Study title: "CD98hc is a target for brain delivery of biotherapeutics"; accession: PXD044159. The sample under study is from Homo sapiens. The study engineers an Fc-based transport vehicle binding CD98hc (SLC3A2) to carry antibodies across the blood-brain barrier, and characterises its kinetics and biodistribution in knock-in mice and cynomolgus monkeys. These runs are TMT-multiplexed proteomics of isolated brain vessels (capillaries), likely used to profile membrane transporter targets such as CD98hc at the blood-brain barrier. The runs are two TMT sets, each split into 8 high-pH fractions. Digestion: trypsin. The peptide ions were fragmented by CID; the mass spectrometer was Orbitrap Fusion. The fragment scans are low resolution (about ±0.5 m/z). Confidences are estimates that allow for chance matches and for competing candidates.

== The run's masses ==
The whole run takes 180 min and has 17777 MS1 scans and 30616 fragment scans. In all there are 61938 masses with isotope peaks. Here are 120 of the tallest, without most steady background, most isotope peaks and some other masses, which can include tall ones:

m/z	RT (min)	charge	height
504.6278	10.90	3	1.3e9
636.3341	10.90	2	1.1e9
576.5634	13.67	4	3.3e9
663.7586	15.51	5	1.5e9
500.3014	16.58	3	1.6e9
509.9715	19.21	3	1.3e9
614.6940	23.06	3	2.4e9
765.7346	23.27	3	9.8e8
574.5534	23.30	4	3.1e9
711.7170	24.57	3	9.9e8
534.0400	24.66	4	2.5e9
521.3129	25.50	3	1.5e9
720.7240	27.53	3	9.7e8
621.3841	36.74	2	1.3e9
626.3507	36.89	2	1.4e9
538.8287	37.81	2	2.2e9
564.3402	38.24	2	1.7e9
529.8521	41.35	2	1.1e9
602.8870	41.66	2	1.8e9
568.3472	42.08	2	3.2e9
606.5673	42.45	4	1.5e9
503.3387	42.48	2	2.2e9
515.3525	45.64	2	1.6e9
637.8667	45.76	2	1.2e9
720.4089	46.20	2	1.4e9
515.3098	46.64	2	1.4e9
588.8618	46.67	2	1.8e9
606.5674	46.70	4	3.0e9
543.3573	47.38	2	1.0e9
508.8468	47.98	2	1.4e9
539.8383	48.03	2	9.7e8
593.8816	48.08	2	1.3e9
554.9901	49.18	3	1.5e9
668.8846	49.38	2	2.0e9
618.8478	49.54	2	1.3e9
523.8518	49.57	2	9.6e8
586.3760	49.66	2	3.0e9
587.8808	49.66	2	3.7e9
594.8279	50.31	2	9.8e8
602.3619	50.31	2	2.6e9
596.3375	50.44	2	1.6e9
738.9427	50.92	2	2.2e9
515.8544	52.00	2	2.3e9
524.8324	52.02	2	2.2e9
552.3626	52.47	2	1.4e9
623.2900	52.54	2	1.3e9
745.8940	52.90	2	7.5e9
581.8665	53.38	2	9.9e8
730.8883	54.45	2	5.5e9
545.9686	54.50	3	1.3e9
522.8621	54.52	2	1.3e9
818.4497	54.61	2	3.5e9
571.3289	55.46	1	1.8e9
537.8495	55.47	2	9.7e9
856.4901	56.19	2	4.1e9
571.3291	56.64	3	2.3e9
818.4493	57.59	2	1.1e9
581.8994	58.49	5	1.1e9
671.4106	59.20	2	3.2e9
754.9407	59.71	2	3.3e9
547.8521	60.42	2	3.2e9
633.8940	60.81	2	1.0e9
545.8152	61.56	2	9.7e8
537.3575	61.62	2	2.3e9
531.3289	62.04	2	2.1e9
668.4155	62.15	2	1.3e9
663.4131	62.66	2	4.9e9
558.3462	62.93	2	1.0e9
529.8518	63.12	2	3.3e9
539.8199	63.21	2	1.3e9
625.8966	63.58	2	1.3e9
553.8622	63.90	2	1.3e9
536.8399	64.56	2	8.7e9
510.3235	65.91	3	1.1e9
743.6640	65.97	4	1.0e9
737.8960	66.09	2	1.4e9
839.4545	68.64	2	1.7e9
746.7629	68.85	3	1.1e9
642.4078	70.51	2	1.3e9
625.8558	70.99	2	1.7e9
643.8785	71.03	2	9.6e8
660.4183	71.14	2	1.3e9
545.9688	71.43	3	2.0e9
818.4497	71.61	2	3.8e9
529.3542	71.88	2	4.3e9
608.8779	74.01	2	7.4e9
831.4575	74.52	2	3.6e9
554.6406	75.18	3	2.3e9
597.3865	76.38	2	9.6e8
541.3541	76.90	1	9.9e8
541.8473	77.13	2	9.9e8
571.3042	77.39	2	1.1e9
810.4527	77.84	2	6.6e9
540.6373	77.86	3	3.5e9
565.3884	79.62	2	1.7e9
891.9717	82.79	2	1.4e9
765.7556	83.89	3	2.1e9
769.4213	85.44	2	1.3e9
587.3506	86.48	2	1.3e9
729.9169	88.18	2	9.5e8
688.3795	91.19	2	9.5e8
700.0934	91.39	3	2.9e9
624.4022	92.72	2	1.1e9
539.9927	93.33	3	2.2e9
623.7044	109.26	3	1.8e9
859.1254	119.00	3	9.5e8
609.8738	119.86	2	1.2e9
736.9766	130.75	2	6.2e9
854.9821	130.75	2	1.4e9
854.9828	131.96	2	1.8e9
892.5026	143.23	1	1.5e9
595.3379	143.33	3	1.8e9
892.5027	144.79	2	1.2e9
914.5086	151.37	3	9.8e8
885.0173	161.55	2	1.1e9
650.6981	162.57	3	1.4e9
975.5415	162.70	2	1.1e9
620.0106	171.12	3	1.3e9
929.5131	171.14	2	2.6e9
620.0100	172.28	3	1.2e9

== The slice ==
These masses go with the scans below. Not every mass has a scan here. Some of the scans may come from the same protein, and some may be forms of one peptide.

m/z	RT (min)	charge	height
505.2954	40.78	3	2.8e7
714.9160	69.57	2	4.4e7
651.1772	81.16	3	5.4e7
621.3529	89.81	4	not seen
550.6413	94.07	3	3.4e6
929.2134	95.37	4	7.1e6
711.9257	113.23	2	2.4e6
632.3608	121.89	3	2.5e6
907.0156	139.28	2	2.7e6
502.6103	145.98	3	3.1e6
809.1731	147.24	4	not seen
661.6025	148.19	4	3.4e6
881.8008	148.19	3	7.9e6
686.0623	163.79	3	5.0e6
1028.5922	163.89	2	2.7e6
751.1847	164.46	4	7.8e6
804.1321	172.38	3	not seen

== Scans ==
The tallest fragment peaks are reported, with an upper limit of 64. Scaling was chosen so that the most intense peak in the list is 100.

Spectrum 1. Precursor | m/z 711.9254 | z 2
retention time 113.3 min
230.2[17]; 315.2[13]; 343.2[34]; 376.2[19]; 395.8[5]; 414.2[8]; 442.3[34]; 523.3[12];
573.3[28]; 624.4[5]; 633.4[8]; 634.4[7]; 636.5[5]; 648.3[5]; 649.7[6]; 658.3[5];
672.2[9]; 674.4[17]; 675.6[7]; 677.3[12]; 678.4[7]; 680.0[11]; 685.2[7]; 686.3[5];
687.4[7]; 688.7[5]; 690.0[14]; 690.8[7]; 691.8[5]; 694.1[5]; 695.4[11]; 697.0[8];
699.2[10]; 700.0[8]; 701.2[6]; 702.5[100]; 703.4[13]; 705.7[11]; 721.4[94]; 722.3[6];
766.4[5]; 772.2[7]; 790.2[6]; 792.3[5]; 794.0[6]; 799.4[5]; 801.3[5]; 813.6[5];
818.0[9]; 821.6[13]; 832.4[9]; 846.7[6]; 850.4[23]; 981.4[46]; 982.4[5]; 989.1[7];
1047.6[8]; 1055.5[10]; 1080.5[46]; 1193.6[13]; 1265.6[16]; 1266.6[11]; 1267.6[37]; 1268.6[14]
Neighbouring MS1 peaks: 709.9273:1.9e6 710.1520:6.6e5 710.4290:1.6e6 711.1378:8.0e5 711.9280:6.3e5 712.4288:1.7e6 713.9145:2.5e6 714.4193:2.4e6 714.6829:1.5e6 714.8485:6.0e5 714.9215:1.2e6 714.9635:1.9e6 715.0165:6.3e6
Assignment: (tmt)-LVMEPTFK(tmt)
How sure: firm, 99%
From: Presequence protease, mitochondrial (PITRM1, Q5JRX3)
Labelled peaks: b_4 702.5; y_4 721.4; y_6 981.4; y_7 1080.5; b_2 442.3; b_1 343.2; b_3 573.3; y_5 850.4; y_1 376.2; a_4 674.4; a_1 315.2; b_4 iso1 703.4; y_2 523.3; y_5-H2O 832.4; b_7 1047.6; a_2 414.2; y_4 iso1 722.3; b_5 799.4; y_3 624.4; y_6 iso1 982.4

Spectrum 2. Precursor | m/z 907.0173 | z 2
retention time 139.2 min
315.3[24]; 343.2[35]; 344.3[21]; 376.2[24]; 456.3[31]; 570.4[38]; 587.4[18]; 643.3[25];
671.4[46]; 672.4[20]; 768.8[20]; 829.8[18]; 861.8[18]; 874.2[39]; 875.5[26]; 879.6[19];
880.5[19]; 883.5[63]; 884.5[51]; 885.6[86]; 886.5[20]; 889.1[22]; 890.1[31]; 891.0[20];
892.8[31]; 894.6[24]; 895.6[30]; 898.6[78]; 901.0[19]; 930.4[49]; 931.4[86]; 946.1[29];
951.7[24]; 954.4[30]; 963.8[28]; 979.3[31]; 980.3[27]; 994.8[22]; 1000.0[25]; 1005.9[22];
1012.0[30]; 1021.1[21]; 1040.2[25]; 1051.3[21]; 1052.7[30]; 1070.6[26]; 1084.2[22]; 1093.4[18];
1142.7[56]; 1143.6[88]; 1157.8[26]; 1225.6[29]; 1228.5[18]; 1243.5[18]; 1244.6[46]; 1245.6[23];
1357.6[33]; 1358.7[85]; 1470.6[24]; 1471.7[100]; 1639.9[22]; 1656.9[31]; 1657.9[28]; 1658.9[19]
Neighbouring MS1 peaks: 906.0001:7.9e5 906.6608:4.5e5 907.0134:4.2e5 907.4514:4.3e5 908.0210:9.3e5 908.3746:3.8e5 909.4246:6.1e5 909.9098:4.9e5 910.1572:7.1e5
Assignment: (tmt)-ILNTPN(deam)C(cam)ALQIVAR
How sure: tentative, 55%
From: Stromal cell-derived factor 1 (CXCL12, P48061), if the peptide is right
Labelled peaks: b_6 883.5; y_10 1142.7; y_8 930.4; b_4 671.4; b_3 570.4; b_1 343.2; y_12 1357.6; b_2 456.3; y_11-H2O 1225.6; a_4 643.3; y_13 1470.6; a_1 315.3; b_4 iso1 672.4; y_11 1243.5

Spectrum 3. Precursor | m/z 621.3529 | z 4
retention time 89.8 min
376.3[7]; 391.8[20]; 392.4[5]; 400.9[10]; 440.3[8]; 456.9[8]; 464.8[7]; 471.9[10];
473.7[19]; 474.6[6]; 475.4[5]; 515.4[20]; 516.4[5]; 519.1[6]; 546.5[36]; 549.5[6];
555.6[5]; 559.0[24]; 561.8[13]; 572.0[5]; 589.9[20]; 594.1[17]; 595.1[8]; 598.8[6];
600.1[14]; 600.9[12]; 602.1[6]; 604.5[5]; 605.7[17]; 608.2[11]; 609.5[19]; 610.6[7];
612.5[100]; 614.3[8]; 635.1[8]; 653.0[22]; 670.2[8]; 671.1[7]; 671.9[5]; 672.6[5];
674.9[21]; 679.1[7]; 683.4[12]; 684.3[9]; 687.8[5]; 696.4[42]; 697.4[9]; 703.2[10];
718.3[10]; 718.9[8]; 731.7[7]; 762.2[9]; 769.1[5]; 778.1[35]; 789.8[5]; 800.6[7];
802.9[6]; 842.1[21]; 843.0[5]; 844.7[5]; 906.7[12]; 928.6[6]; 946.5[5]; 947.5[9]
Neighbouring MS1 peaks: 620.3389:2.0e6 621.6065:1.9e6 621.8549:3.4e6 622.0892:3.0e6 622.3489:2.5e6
Assignment: (tmt)-SALLSVQYSSTSSDRPVVK(tmt)
How sure: firm, 99%
From: Hepatic and glial cell adhesion molecule (HEPACAM, Q14CZ8)
Labelled peaks: y_11(2+) 696.4; b_8(2+) 546.5; y_12(2+) 778.1; y_8(2+) 559.0; y_10(2+) 653.0; y_13(2+) 842.1; b_11-H2O(2+) 674.9; y_7(2+) 515.4; b_9(2+) 589.9; y_9(2+) 609.5; y_13(3+) 561.8; b_5-H2O 683.4; b_15(2+) 906.7; y_6(2+) 471.9; b_4 614.3; b_6 800.6; y_1 376.3; b_7 928.6

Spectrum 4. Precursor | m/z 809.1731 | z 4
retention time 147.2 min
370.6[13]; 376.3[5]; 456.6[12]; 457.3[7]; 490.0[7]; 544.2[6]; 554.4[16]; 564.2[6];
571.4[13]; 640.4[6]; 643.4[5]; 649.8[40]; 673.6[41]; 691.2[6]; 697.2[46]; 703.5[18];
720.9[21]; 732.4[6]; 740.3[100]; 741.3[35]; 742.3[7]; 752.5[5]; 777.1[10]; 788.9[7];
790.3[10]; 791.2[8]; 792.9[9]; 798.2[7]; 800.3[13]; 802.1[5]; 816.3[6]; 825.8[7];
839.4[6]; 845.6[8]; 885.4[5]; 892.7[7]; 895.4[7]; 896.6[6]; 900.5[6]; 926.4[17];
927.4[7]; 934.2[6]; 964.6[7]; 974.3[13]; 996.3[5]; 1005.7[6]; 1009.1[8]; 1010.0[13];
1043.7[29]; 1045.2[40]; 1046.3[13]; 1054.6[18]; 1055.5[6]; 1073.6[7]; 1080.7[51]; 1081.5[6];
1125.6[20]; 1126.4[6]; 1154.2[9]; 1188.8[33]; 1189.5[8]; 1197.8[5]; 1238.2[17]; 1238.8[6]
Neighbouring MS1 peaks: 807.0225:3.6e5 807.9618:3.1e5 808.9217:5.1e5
Assignment: (tmt)-IILYYTEPGSHVSQEAAAFSVPVMTHR as its M+1 isotope
How sure: firm, 99%
From: Collagen alpha-1(XV) chain (COL15A1, P39059)
Labelled peaks: y_6 740.3; b_18(2+) 1080.7; b_17(2+) 1045.2; y_6 iso1 741.3; b_20-H2O(2+) 1188.8; b_7 1125.6; y_20(3+) 703.5; y_20(2+) 1054.6; y_8 926.4; b_21-H2O(2+) 1238.2; y_6(2+) 370.6; b_16(2+) 1010.0; b_15(2+) 974.3; b_19(2+) 1154.2; b_13(2+) 845.6; y_8 iso1 927.4; b_5 895.4; y_9 1073.6; y_4 544.2; b_4 732.4; y_7 839.4; y_5 643.4; b_11(2+) 752.5

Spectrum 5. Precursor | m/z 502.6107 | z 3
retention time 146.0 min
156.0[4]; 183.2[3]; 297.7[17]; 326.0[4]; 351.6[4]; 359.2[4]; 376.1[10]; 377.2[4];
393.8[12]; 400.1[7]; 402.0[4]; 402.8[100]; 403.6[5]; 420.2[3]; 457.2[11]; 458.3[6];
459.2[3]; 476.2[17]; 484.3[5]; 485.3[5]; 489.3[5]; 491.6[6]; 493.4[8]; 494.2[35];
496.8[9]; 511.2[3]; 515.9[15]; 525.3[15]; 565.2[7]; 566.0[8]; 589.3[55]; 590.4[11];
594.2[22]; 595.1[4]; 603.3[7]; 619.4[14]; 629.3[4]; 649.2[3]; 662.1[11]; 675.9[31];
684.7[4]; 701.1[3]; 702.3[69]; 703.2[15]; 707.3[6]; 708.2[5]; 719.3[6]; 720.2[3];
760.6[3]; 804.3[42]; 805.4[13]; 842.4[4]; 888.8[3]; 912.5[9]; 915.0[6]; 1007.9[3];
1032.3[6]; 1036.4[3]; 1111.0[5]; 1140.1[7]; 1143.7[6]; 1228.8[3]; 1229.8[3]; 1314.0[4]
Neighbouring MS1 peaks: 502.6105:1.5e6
Assignment: (tmt)-MDLLPLHMGLH
How sure: firm, 99%
From: Protein-glutamine gamma-glutamyltransferase 2 (TGM2, P21980)
Labelled peaks: y_7(2+) 402.8; b_4 702.3; b_3 589.3; y_7 804.3; b_10(2+) 675.9; y_5 594.2; y_5(2+) 297.7; b_2 476.2; b_7(2+) 525.3; y_9(2+) 515.9; b_4 iso1 703.2; b_9(2+) 619.4; y_7 iso1 805.4; y_7-H2O(2+) 393.8; y_4 457.2; b_3 iso1 590.4; b_6 912.5; p-H2O(3+) 496.8; b_5(2+) 400.1; y_6 707.3; y_1 156.0; y_5 iso1 595.1; y_3 326.0

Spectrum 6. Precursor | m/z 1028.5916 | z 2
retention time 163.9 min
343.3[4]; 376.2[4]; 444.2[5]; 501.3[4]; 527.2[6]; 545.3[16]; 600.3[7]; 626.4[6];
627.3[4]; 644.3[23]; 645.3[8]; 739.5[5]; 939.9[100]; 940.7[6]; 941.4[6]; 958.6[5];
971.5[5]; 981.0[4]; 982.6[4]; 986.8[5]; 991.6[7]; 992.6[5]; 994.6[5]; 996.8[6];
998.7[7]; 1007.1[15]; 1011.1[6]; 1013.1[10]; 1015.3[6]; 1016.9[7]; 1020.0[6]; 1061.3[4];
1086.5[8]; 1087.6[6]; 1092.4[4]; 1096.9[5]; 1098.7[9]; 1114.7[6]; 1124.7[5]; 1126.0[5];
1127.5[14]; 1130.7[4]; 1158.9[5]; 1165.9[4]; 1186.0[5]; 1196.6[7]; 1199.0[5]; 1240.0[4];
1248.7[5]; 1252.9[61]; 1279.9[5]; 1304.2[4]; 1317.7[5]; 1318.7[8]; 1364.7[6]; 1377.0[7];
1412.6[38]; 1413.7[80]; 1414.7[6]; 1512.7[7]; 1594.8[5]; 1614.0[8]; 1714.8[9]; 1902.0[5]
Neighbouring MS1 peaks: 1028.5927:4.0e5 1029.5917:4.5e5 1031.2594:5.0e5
Assignment: (tmt)-LTTVPTQAFEYLSK(tmt)
How sure: firm, 99%
From: Leucine-rich repeat-containing protein 4B (LRRC4B, Q9NT99)
Labelled peaks: y_10 1412.6; b_4 644.3; b_3 545.3; b_4 iso1 645.3; y_7 1086.5; y_8-H2O 1196.6; y_7 iso1 1087.6; b_4-H2O 626.4; b_3-H2O 527.2; b_2 444.2; y_4 739.5; y_12-H2O 1594.8; b_10 1317.7; b_1 343.3; y_1 376.2

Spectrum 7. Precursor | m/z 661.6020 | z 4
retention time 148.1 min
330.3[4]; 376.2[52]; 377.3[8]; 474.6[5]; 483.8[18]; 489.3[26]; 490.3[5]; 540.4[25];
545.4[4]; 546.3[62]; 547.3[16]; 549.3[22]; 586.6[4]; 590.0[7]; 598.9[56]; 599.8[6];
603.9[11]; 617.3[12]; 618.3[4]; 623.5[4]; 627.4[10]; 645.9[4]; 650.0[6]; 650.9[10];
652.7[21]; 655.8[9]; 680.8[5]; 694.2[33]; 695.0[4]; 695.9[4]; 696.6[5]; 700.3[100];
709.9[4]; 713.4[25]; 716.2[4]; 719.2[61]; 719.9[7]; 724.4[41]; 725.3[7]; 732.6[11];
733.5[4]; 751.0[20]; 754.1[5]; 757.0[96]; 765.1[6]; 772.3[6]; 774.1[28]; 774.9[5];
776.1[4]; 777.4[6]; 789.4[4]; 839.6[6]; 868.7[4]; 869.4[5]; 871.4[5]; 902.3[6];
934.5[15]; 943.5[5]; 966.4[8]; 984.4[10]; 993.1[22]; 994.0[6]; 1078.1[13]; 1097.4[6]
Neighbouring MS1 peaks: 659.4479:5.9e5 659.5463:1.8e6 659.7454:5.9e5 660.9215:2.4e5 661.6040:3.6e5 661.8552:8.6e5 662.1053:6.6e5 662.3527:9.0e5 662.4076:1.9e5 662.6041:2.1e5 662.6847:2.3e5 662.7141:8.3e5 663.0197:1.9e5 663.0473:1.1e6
Assignment: (tmt)-LTGSYNTMVGNNEGSMVLGLK(tmt)
How sure: good, 90%
From: Sorting and assembly machinery component 50 homolog (SAMM50, Q9Y512)
Labelled peaks: y_3 546.3; b_9(2+) 598.9; y_1 376.2; y_12(2+) 724.4; y_13(2+) 774.1; y_2 489.3; b_17(2+) 993.1; b_8(2+) 549.3; b_7(2+) 483.8; y_3 iso1 547.3; b_16-H2O(2+) 934.5; b_19(2+) 1078.1; b_12-H2O(2+) 732.6; b_10(2+) 627.4; y_1 iso1 377.3; b_7 966.4; y_14(2+) 839.6; b_8 1097.4; y_2 iso1 490.3; b_16(2+) 943.5

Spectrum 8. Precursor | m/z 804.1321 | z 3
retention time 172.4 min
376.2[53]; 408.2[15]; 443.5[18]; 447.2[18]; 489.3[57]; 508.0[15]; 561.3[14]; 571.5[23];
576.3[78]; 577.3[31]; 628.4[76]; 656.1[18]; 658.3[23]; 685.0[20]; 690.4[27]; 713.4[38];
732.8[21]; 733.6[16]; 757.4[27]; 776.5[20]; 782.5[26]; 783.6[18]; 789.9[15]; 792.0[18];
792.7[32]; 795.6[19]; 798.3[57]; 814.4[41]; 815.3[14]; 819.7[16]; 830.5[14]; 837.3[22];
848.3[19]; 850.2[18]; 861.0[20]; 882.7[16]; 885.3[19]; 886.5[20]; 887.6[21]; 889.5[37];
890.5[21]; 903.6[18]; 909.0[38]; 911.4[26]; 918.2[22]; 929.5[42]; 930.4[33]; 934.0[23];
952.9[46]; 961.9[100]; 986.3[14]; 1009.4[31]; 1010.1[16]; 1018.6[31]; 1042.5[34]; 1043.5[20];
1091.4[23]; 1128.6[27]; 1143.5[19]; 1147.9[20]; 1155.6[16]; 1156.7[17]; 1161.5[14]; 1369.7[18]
Assignment: (tmt)-PISMVGAEQLLLDTHSLK(tmt)
How sure: firm, 99%
From: Vacuolar protein sorting-associated protein 53 homolog (VPS53, Q5VIR6)
Labelled peaks: b_16(2+) 961.9; y_3 576.3; b_10(2+) 628.4; y_2 489.3; p-H2O(3+) 798.3; y_1 376.2; y_6 929.5; y_5 or b_6 814.4; y_4 713.4; b_15-H2O(2+) 909.0; y_7 1042.5; y_3 iso1 577.3; b_17(2+) 1018.6; b_5 757.4; b_4 658.3; b_15(2+) 918.2; b_11(2+) 685.0; y_7 iso1 1043.5; b_7 885.3; y_8 1155.6; b_13-H2O(2+) or y_12-H2O(2+) 789.9; y_16(2+) 986.3

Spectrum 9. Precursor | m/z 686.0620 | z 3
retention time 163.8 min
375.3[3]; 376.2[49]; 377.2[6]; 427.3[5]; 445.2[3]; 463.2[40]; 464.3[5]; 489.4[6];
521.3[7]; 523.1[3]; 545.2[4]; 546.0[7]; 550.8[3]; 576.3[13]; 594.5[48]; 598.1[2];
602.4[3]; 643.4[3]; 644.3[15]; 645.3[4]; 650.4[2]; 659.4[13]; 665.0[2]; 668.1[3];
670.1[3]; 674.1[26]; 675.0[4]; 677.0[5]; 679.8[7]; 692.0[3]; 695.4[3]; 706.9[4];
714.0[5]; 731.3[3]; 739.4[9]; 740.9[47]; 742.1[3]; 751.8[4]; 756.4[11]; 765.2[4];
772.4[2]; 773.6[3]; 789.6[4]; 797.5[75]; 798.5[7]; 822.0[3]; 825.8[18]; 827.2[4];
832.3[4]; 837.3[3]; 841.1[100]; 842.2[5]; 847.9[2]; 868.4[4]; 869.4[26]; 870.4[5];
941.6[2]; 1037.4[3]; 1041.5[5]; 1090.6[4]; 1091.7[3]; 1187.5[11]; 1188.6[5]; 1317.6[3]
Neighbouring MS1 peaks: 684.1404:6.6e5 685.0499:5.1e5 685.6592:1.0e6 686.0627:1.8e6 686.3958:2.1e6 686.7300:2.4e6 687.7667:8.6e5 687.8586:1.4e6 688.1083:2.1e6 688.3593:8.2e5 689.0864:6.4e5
Same neutral mass as scan 6, in a different charge state and at about the same time. The peaks in common include scan 6's b_3, b_4, b_10, y_1 and y_4.
Assignment: (tmt)-LTTVPTQAFEYLSK(tmt)
How sure: firm, 99%
From: Leucine-rich repeat-containing protein 4B (LRRC4B, Q9NT99)
Labelled peaks: b_13(2+) 841.1; b_12(2+) 797.5; y_1 376.2; b_9(2+) 594.5; b_11(2+) 740.9; y_2 463.2; b_4 644.3; b_10(2+) 659.4; y_3 576.3; y_11(2+) 756.4; y_4 739.4; b_8(2+) 521.3; y_1 iso1 377.2; b_8 1041.5; y_2 iso1 464.3; b_4 iso1 645.3; y_5 868.4; b_3 545.2; y_10(2+) 706.9; b_10 1317.6; y_2-H2O 445.2

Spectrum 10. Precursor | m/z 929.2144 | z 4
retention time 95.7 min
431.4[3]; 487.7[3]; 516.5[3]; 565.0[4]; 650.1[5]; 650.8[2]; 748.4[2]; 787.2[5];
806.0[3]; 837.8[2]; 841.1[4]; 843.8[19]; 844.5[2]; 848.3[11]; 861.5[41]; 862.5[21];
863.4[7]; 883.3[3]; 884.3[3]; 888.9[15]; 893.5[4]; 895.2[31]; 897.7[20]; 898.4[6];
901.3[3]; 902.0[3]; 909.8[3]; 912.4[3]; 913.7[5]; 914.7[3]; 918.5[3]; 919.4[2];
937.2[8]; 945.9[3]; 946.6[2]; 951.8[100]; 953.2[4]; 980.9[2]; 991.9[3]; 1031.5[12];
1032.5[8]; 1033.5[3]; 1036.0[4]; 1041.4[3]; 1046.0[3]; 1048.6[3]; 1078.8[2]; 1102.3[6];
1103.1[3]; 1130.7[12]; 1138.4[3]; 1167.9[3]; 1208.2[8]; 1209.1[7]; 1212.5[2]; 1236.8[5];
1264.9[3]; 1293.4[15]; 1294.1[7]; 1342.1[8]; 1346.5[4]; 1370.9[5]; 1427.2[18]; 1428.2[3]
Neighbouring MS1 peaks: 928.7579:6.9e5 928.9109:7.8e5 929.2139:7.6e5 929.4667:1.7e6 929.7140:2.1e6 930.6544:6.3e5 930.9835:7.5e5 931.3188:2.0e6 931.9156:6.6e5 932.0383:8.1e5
Assignment: not identified

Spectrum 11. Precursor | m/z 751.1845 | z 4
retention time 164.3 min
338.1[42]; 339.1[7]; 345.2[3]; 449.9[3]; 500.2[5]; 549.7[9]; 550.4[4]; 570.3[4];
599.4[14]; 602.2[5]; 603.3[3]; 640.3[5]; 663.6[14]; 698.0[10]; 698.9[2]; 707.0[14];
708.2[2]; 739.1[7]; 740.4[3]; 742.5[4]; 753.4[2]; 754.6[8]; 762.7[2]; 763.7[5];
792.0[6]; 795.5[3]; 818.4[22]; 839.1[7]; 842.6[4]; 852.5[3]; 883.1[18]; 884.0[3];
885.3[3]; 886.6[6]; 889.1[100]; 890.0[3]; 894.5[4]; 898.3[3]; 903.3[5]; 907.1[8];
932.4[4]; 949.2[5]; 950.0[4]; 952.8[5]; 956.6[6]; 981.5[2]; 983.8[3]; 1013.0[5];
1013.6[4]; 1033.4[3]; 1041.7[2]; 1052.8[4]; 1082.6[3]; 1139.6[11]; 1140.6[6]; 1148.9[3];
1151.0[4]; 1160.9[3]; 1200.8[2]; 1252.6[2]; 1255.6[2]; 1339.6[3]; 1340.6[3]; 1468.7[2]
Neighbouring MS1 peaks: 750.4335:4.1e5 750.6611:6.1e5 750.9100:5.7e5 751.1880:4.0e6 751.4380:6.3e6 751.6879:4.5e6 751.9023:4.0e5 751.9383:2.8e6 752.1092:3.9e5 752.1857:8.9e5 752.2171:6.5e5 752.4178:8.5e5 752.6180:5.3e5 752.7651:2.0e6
Assignment: (tmt)-DK(tmt)PVTVVQSIGTEVIGTLRPDYR
How sure: firm, 99%
From: Hepatic and glial cell adhesion molecule (HEPACAM, Q14CZ8)
Labelled peaks: b_21(3+) 889.1; y_2 338.1; b_19(3+) 818.4; b_21-H2O(3+) 883.1; b_7(2+) 599.4; b_8(2+) 663.6; b_9(2+) 707.0; b_18-H2O(2+) 1139.6; b_9-H2O(2+) 698.0; b_6(2+) 549.7; b_13(2+) 907.1; y_13(2+) 739.1; y_15(2+) 839.1; b_14(2+) 956.6; b_11(2+) 792.0; y_17(2+) 952.8; b_12(2+) 842.6; y_19(2+) 1052.8; y_14(2+) 795.5; b_18(2+) 1148.9; b_1 345.2; b_16(2+) 1041.7

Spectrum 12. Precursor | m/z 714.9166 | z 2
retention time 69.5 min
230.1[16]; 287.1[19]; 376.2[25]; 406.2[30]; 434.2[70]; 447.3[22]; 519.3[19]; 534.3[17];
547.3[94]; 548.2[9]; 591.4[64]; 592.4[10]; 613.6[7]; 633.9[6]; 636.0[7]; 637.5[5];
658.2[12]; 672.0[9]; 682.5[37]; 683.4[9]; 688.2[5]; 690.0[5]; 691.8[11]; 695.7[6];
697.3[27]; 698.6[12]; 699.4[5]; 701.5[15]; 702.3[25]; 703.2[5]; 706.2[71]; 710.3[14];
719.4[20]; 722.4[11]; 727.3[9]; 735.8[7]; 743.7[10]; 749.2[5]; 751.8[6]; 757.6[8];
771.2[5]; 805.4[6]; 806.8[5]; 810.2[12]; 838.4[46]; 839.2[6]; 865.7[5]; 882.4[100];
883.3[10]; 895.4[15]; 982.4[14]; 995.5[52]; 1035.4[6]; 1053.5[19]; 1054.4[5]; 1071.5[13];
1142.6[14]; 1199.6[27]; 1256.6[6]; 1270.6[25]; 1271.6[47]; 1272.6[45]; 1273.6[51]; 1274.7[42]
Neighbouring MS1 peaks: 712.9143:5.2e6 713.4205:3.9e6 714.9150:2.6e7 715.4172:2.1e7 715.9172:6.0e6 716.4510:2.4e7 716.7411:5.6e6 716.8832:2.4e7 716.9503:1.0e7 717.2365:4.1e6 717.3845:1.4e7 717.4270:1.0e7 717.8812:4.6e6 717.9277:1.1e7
Assignment: (tmt)-GFIYQGSAK(tmt)
How sure: firm, 99%
From: Protein-glutamine gamma-glutamyltransferase 2 (TGM2, P21980)
Labelled peaks: y_6 882.4; b_3 547.3; p-H2O(2+) 706.2; b_2 434.2; y_4 591.4; y_7 995.5; b_5 838.4; a_2 406.2; y_1 376.2; y_5-NH3 702.3; y_2 447.3; y_5 719.4; a_3 519.3; b_1 287.1; b_8 1053.5; y_3 534.3; b_6 895.4; y_8 1142.6; b_7 982.4; b_4 710.3; y_4 iso1 592.4; y_6 iso1 883.3; b_3 iso1 548.2; b_8-H2O 1035.4; b_5 iso1 839.2; y_5-NH3 iso1 703.2; b_8 iso1 1054.4

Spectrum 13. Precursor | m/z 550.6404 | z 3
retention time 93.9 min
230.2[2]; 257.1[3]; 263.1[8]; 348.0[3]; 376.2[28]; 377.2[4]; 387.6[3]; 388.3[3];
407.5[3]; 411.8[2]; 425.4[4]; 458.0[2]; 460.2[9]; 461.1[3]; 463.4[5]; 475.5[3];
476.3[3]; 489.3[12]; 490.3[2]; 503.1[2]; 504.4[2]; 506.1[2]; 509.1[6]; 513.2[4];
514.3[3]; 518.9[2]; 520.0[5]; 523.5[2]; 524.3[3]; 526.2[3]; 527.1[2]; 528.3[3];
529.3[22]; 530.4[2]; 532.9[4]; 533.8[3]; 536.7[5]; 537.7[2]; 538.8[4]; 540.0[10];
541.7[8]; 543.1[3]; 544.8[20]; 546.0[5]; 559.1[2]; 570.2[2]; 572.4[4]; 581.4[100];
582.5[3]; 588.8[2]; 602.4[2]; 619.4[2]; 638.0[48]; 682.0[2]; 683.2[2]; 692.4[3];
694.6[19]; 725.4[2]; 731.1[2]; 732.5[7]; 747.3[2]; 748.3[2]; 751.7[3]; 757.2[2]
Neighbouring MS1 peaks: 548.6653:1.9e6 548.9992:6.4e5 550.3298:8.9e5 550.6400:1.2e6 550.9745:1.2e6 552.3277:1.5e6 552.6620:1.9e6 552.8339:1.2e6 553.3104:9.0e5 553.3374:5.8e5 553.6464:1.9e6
Assignment: M(ox)DLLPLHMGLHK(tmt)
How sure: firm, 99%
From: Protein-glutamine gamma-glutamyltransferase 2 (TGM2, P21980)
Labelled peaks: y_8(2+) 581.4; y_9(2+) or b_11(2+) 638.0; b_3 or y_1 376.2; p-H2O(3+) 544.8; y_10(2+) 694.6; b_4 489.3; b_2 263.1; y_7(2+) 532.9; b_4 iso1 490.3

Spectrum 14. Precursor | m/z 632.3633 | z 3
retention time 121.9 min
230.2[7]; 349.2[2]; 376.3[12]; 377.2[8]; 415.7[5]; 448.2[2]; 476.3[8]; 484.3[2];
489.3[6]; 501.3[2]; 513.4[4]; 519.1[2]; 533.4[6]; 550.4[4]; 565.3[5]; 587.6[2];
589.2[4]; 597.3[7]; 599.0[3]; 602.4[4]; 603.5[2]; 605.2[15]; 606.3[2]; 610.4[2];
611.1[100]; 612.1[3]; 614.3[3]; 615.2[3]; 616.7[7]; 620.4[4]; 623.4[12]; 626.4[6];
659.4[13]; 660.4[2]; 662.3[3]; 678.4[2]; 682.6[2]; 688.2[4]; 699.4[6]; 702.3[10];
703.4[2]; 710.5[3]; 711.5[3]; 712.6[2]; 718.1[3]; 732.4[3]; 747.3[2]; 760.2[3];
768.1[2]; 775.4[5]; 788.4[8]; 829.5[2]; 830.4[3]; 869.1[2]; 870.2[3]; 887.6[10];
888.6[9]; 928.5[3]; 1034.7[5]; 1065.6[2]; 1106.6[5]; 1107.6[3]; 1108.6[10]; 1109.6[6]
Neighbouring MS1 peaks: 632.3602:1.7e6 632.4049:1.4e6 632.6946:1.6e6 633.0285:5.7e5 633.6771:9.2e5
Assignment: (tmt)-M(ox)DLLPLHM(ox)GLHK(tmt)
How sure: good, 90%
From: Protein-glutamine gamma-glutamyltransferase 2 (TGM2, P21980)
Labelled peaks: b_3 605.2; y_1 376.3; y_10(2+) 702.3; b_7(2+) 533.4; y_2 513.4; y_5 830.4; b_6 928.5; y_6(2+) 484.3; a_1 349.2; b_7 1065.6; b_3 iso1 606.3

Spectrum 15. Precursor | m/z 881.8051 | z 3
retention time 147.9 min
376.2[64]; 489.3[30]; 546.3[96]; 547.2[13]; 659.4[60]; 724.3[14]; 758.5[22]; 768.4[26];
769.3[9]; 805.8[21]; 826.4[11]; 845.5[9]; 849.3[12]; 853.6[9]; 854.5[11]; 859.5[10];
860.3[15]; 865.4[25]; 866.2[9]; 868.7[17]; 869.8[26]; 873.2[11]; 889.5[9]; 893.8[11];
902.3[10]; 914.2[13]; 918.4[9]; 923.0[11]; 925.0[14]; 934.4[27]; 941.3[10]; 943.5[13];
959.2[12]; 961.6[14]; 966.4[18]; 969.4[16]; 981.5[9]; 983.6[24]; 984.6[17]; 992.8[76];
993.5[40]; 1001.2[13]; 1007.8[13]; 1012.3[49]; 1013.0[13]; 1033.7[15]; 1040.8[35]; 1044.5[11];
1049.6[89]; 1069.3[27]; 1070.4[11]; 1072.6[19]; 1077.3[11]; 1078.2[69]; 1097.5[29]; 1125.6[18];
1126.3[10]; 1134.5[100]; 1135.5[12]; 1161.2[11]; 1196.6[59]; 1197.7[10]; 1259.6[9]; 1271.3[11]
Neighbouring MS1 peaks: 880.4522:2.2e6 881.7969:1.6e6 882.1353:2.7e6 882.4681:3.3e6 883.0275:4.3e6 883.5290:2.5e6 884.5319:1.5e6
The same neutral mass as scan 7, in a different charge state and at about the same time. The peaks in common include scan 7's b_8, b_16(2+), b_17(2+), b_19(2+), y_1, y_2, y_3 and y_12(2+).
Assignment: (tmt)-LTGSYNTMVGNNEGSMVLGLK(tmt)
How sure: firm, 99%
From: Sorting and assembly machinery component 50 homolog (SAMM50, Q9Y512)
Labelled peaks: b_20(2+) 1134.5; y_3 546.3; b_18(2+) 1049.6; b_17(2+) 992.8; b_19(2+) 1078.2; y_1 376.2; y_4 659.4; b_9 1196.6; b_18-H2O(2+) 1040.8; y_2 489.3; b_8 1097.5; b_16-H2O(2+) 934.4; b_6 865.4; y_5 758.5; b_13(2+) 805.8; b_20-H2O(2+) 1125.6; b_7 966.4; y_8 1033.7; y_12(2+) 724.3; y_3 iso1 547.2; b_16(2+) 943.5; b_9 iso1 1197.7; y_10-NH3 1259.6; b_6 iso1 866.2; y_6 889.5

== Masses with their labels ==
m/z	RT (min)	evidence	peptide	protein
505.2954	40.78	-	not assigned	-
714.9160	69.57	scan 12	(tmt)-GFIYQGSAK(tmt)	TGM2
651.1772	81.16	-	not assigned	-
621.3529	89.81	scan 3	(tmt)-SALLSVQYSSTSSDRPVVK(tmt)	HEPACAM
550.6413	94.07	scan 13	M(ox)DLLPLHMGLHK(tmt)	TGM2
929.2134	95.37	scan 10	not assigned	-
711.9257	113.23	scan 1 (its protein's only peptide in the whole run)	(tmt)-LVMEPTFK(tmt)	PITRM1 (rests on one peptide)
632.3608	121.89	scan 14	(tmt)-M(ox)DLLPLHM(ox)GLHK(tmt)	TGM2
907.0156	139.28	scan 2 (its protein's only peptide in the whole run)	(tmt)-ILNTPN(deam)C(cam)ALQIVAR (uncertain)	CXCL12, if the peptide is right (rests on one peptide)
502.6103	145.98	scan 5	(tmt)-MDLLPLHMGLH	TGM2
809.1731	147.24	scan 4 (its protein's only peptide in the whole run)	(tmt)-IILYYTEPGSHVSQEAAAFSVPVMTHR as its M+1 isotope	COL15A1 (rests on one peptide)
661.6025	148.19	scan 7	(tmt)-LTGSYNTMVGNNEGSMVLGLK(tmt)	SAMM50
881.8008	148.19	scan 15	(tmt)-LTGSYNTMVGNNEGSMVLGLK(tmt)	SAMM50
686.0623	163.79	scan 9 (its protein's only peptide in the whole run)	(tmt)-LTTVPTQAFEYLSK(tmt)	LRRC4B (rests on one peptide)
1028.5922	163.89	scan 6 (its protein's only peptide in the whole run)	(tmt)-LTTVPTQAFEYLSK(tmt)	LRRC4B (rests on one peptide)
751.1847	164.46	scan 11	(tmt)-DK(tmt)PVTVVQSIGTEVIGTLRPDYR	HEPACAM
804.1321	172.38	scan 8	(tmt)-PISMVGAEQLLLDTHSLK(tmt)	VPS53

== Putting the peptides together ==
- Scans 3 and 11: 2 peptides of Hepatic and glial cell adhesion molecule (HEPACAM, Q14CZ8). These scans cover residues 50-68 and 74-96 of its 416 residues.
- Scans 5, 12, 13 and 14: 3 peptides of Protein-glutamine gamma-glutamyltransferase 2 (TGM2, P21980). These scans cover residues 165-173 and 652-663 of its 687 residues.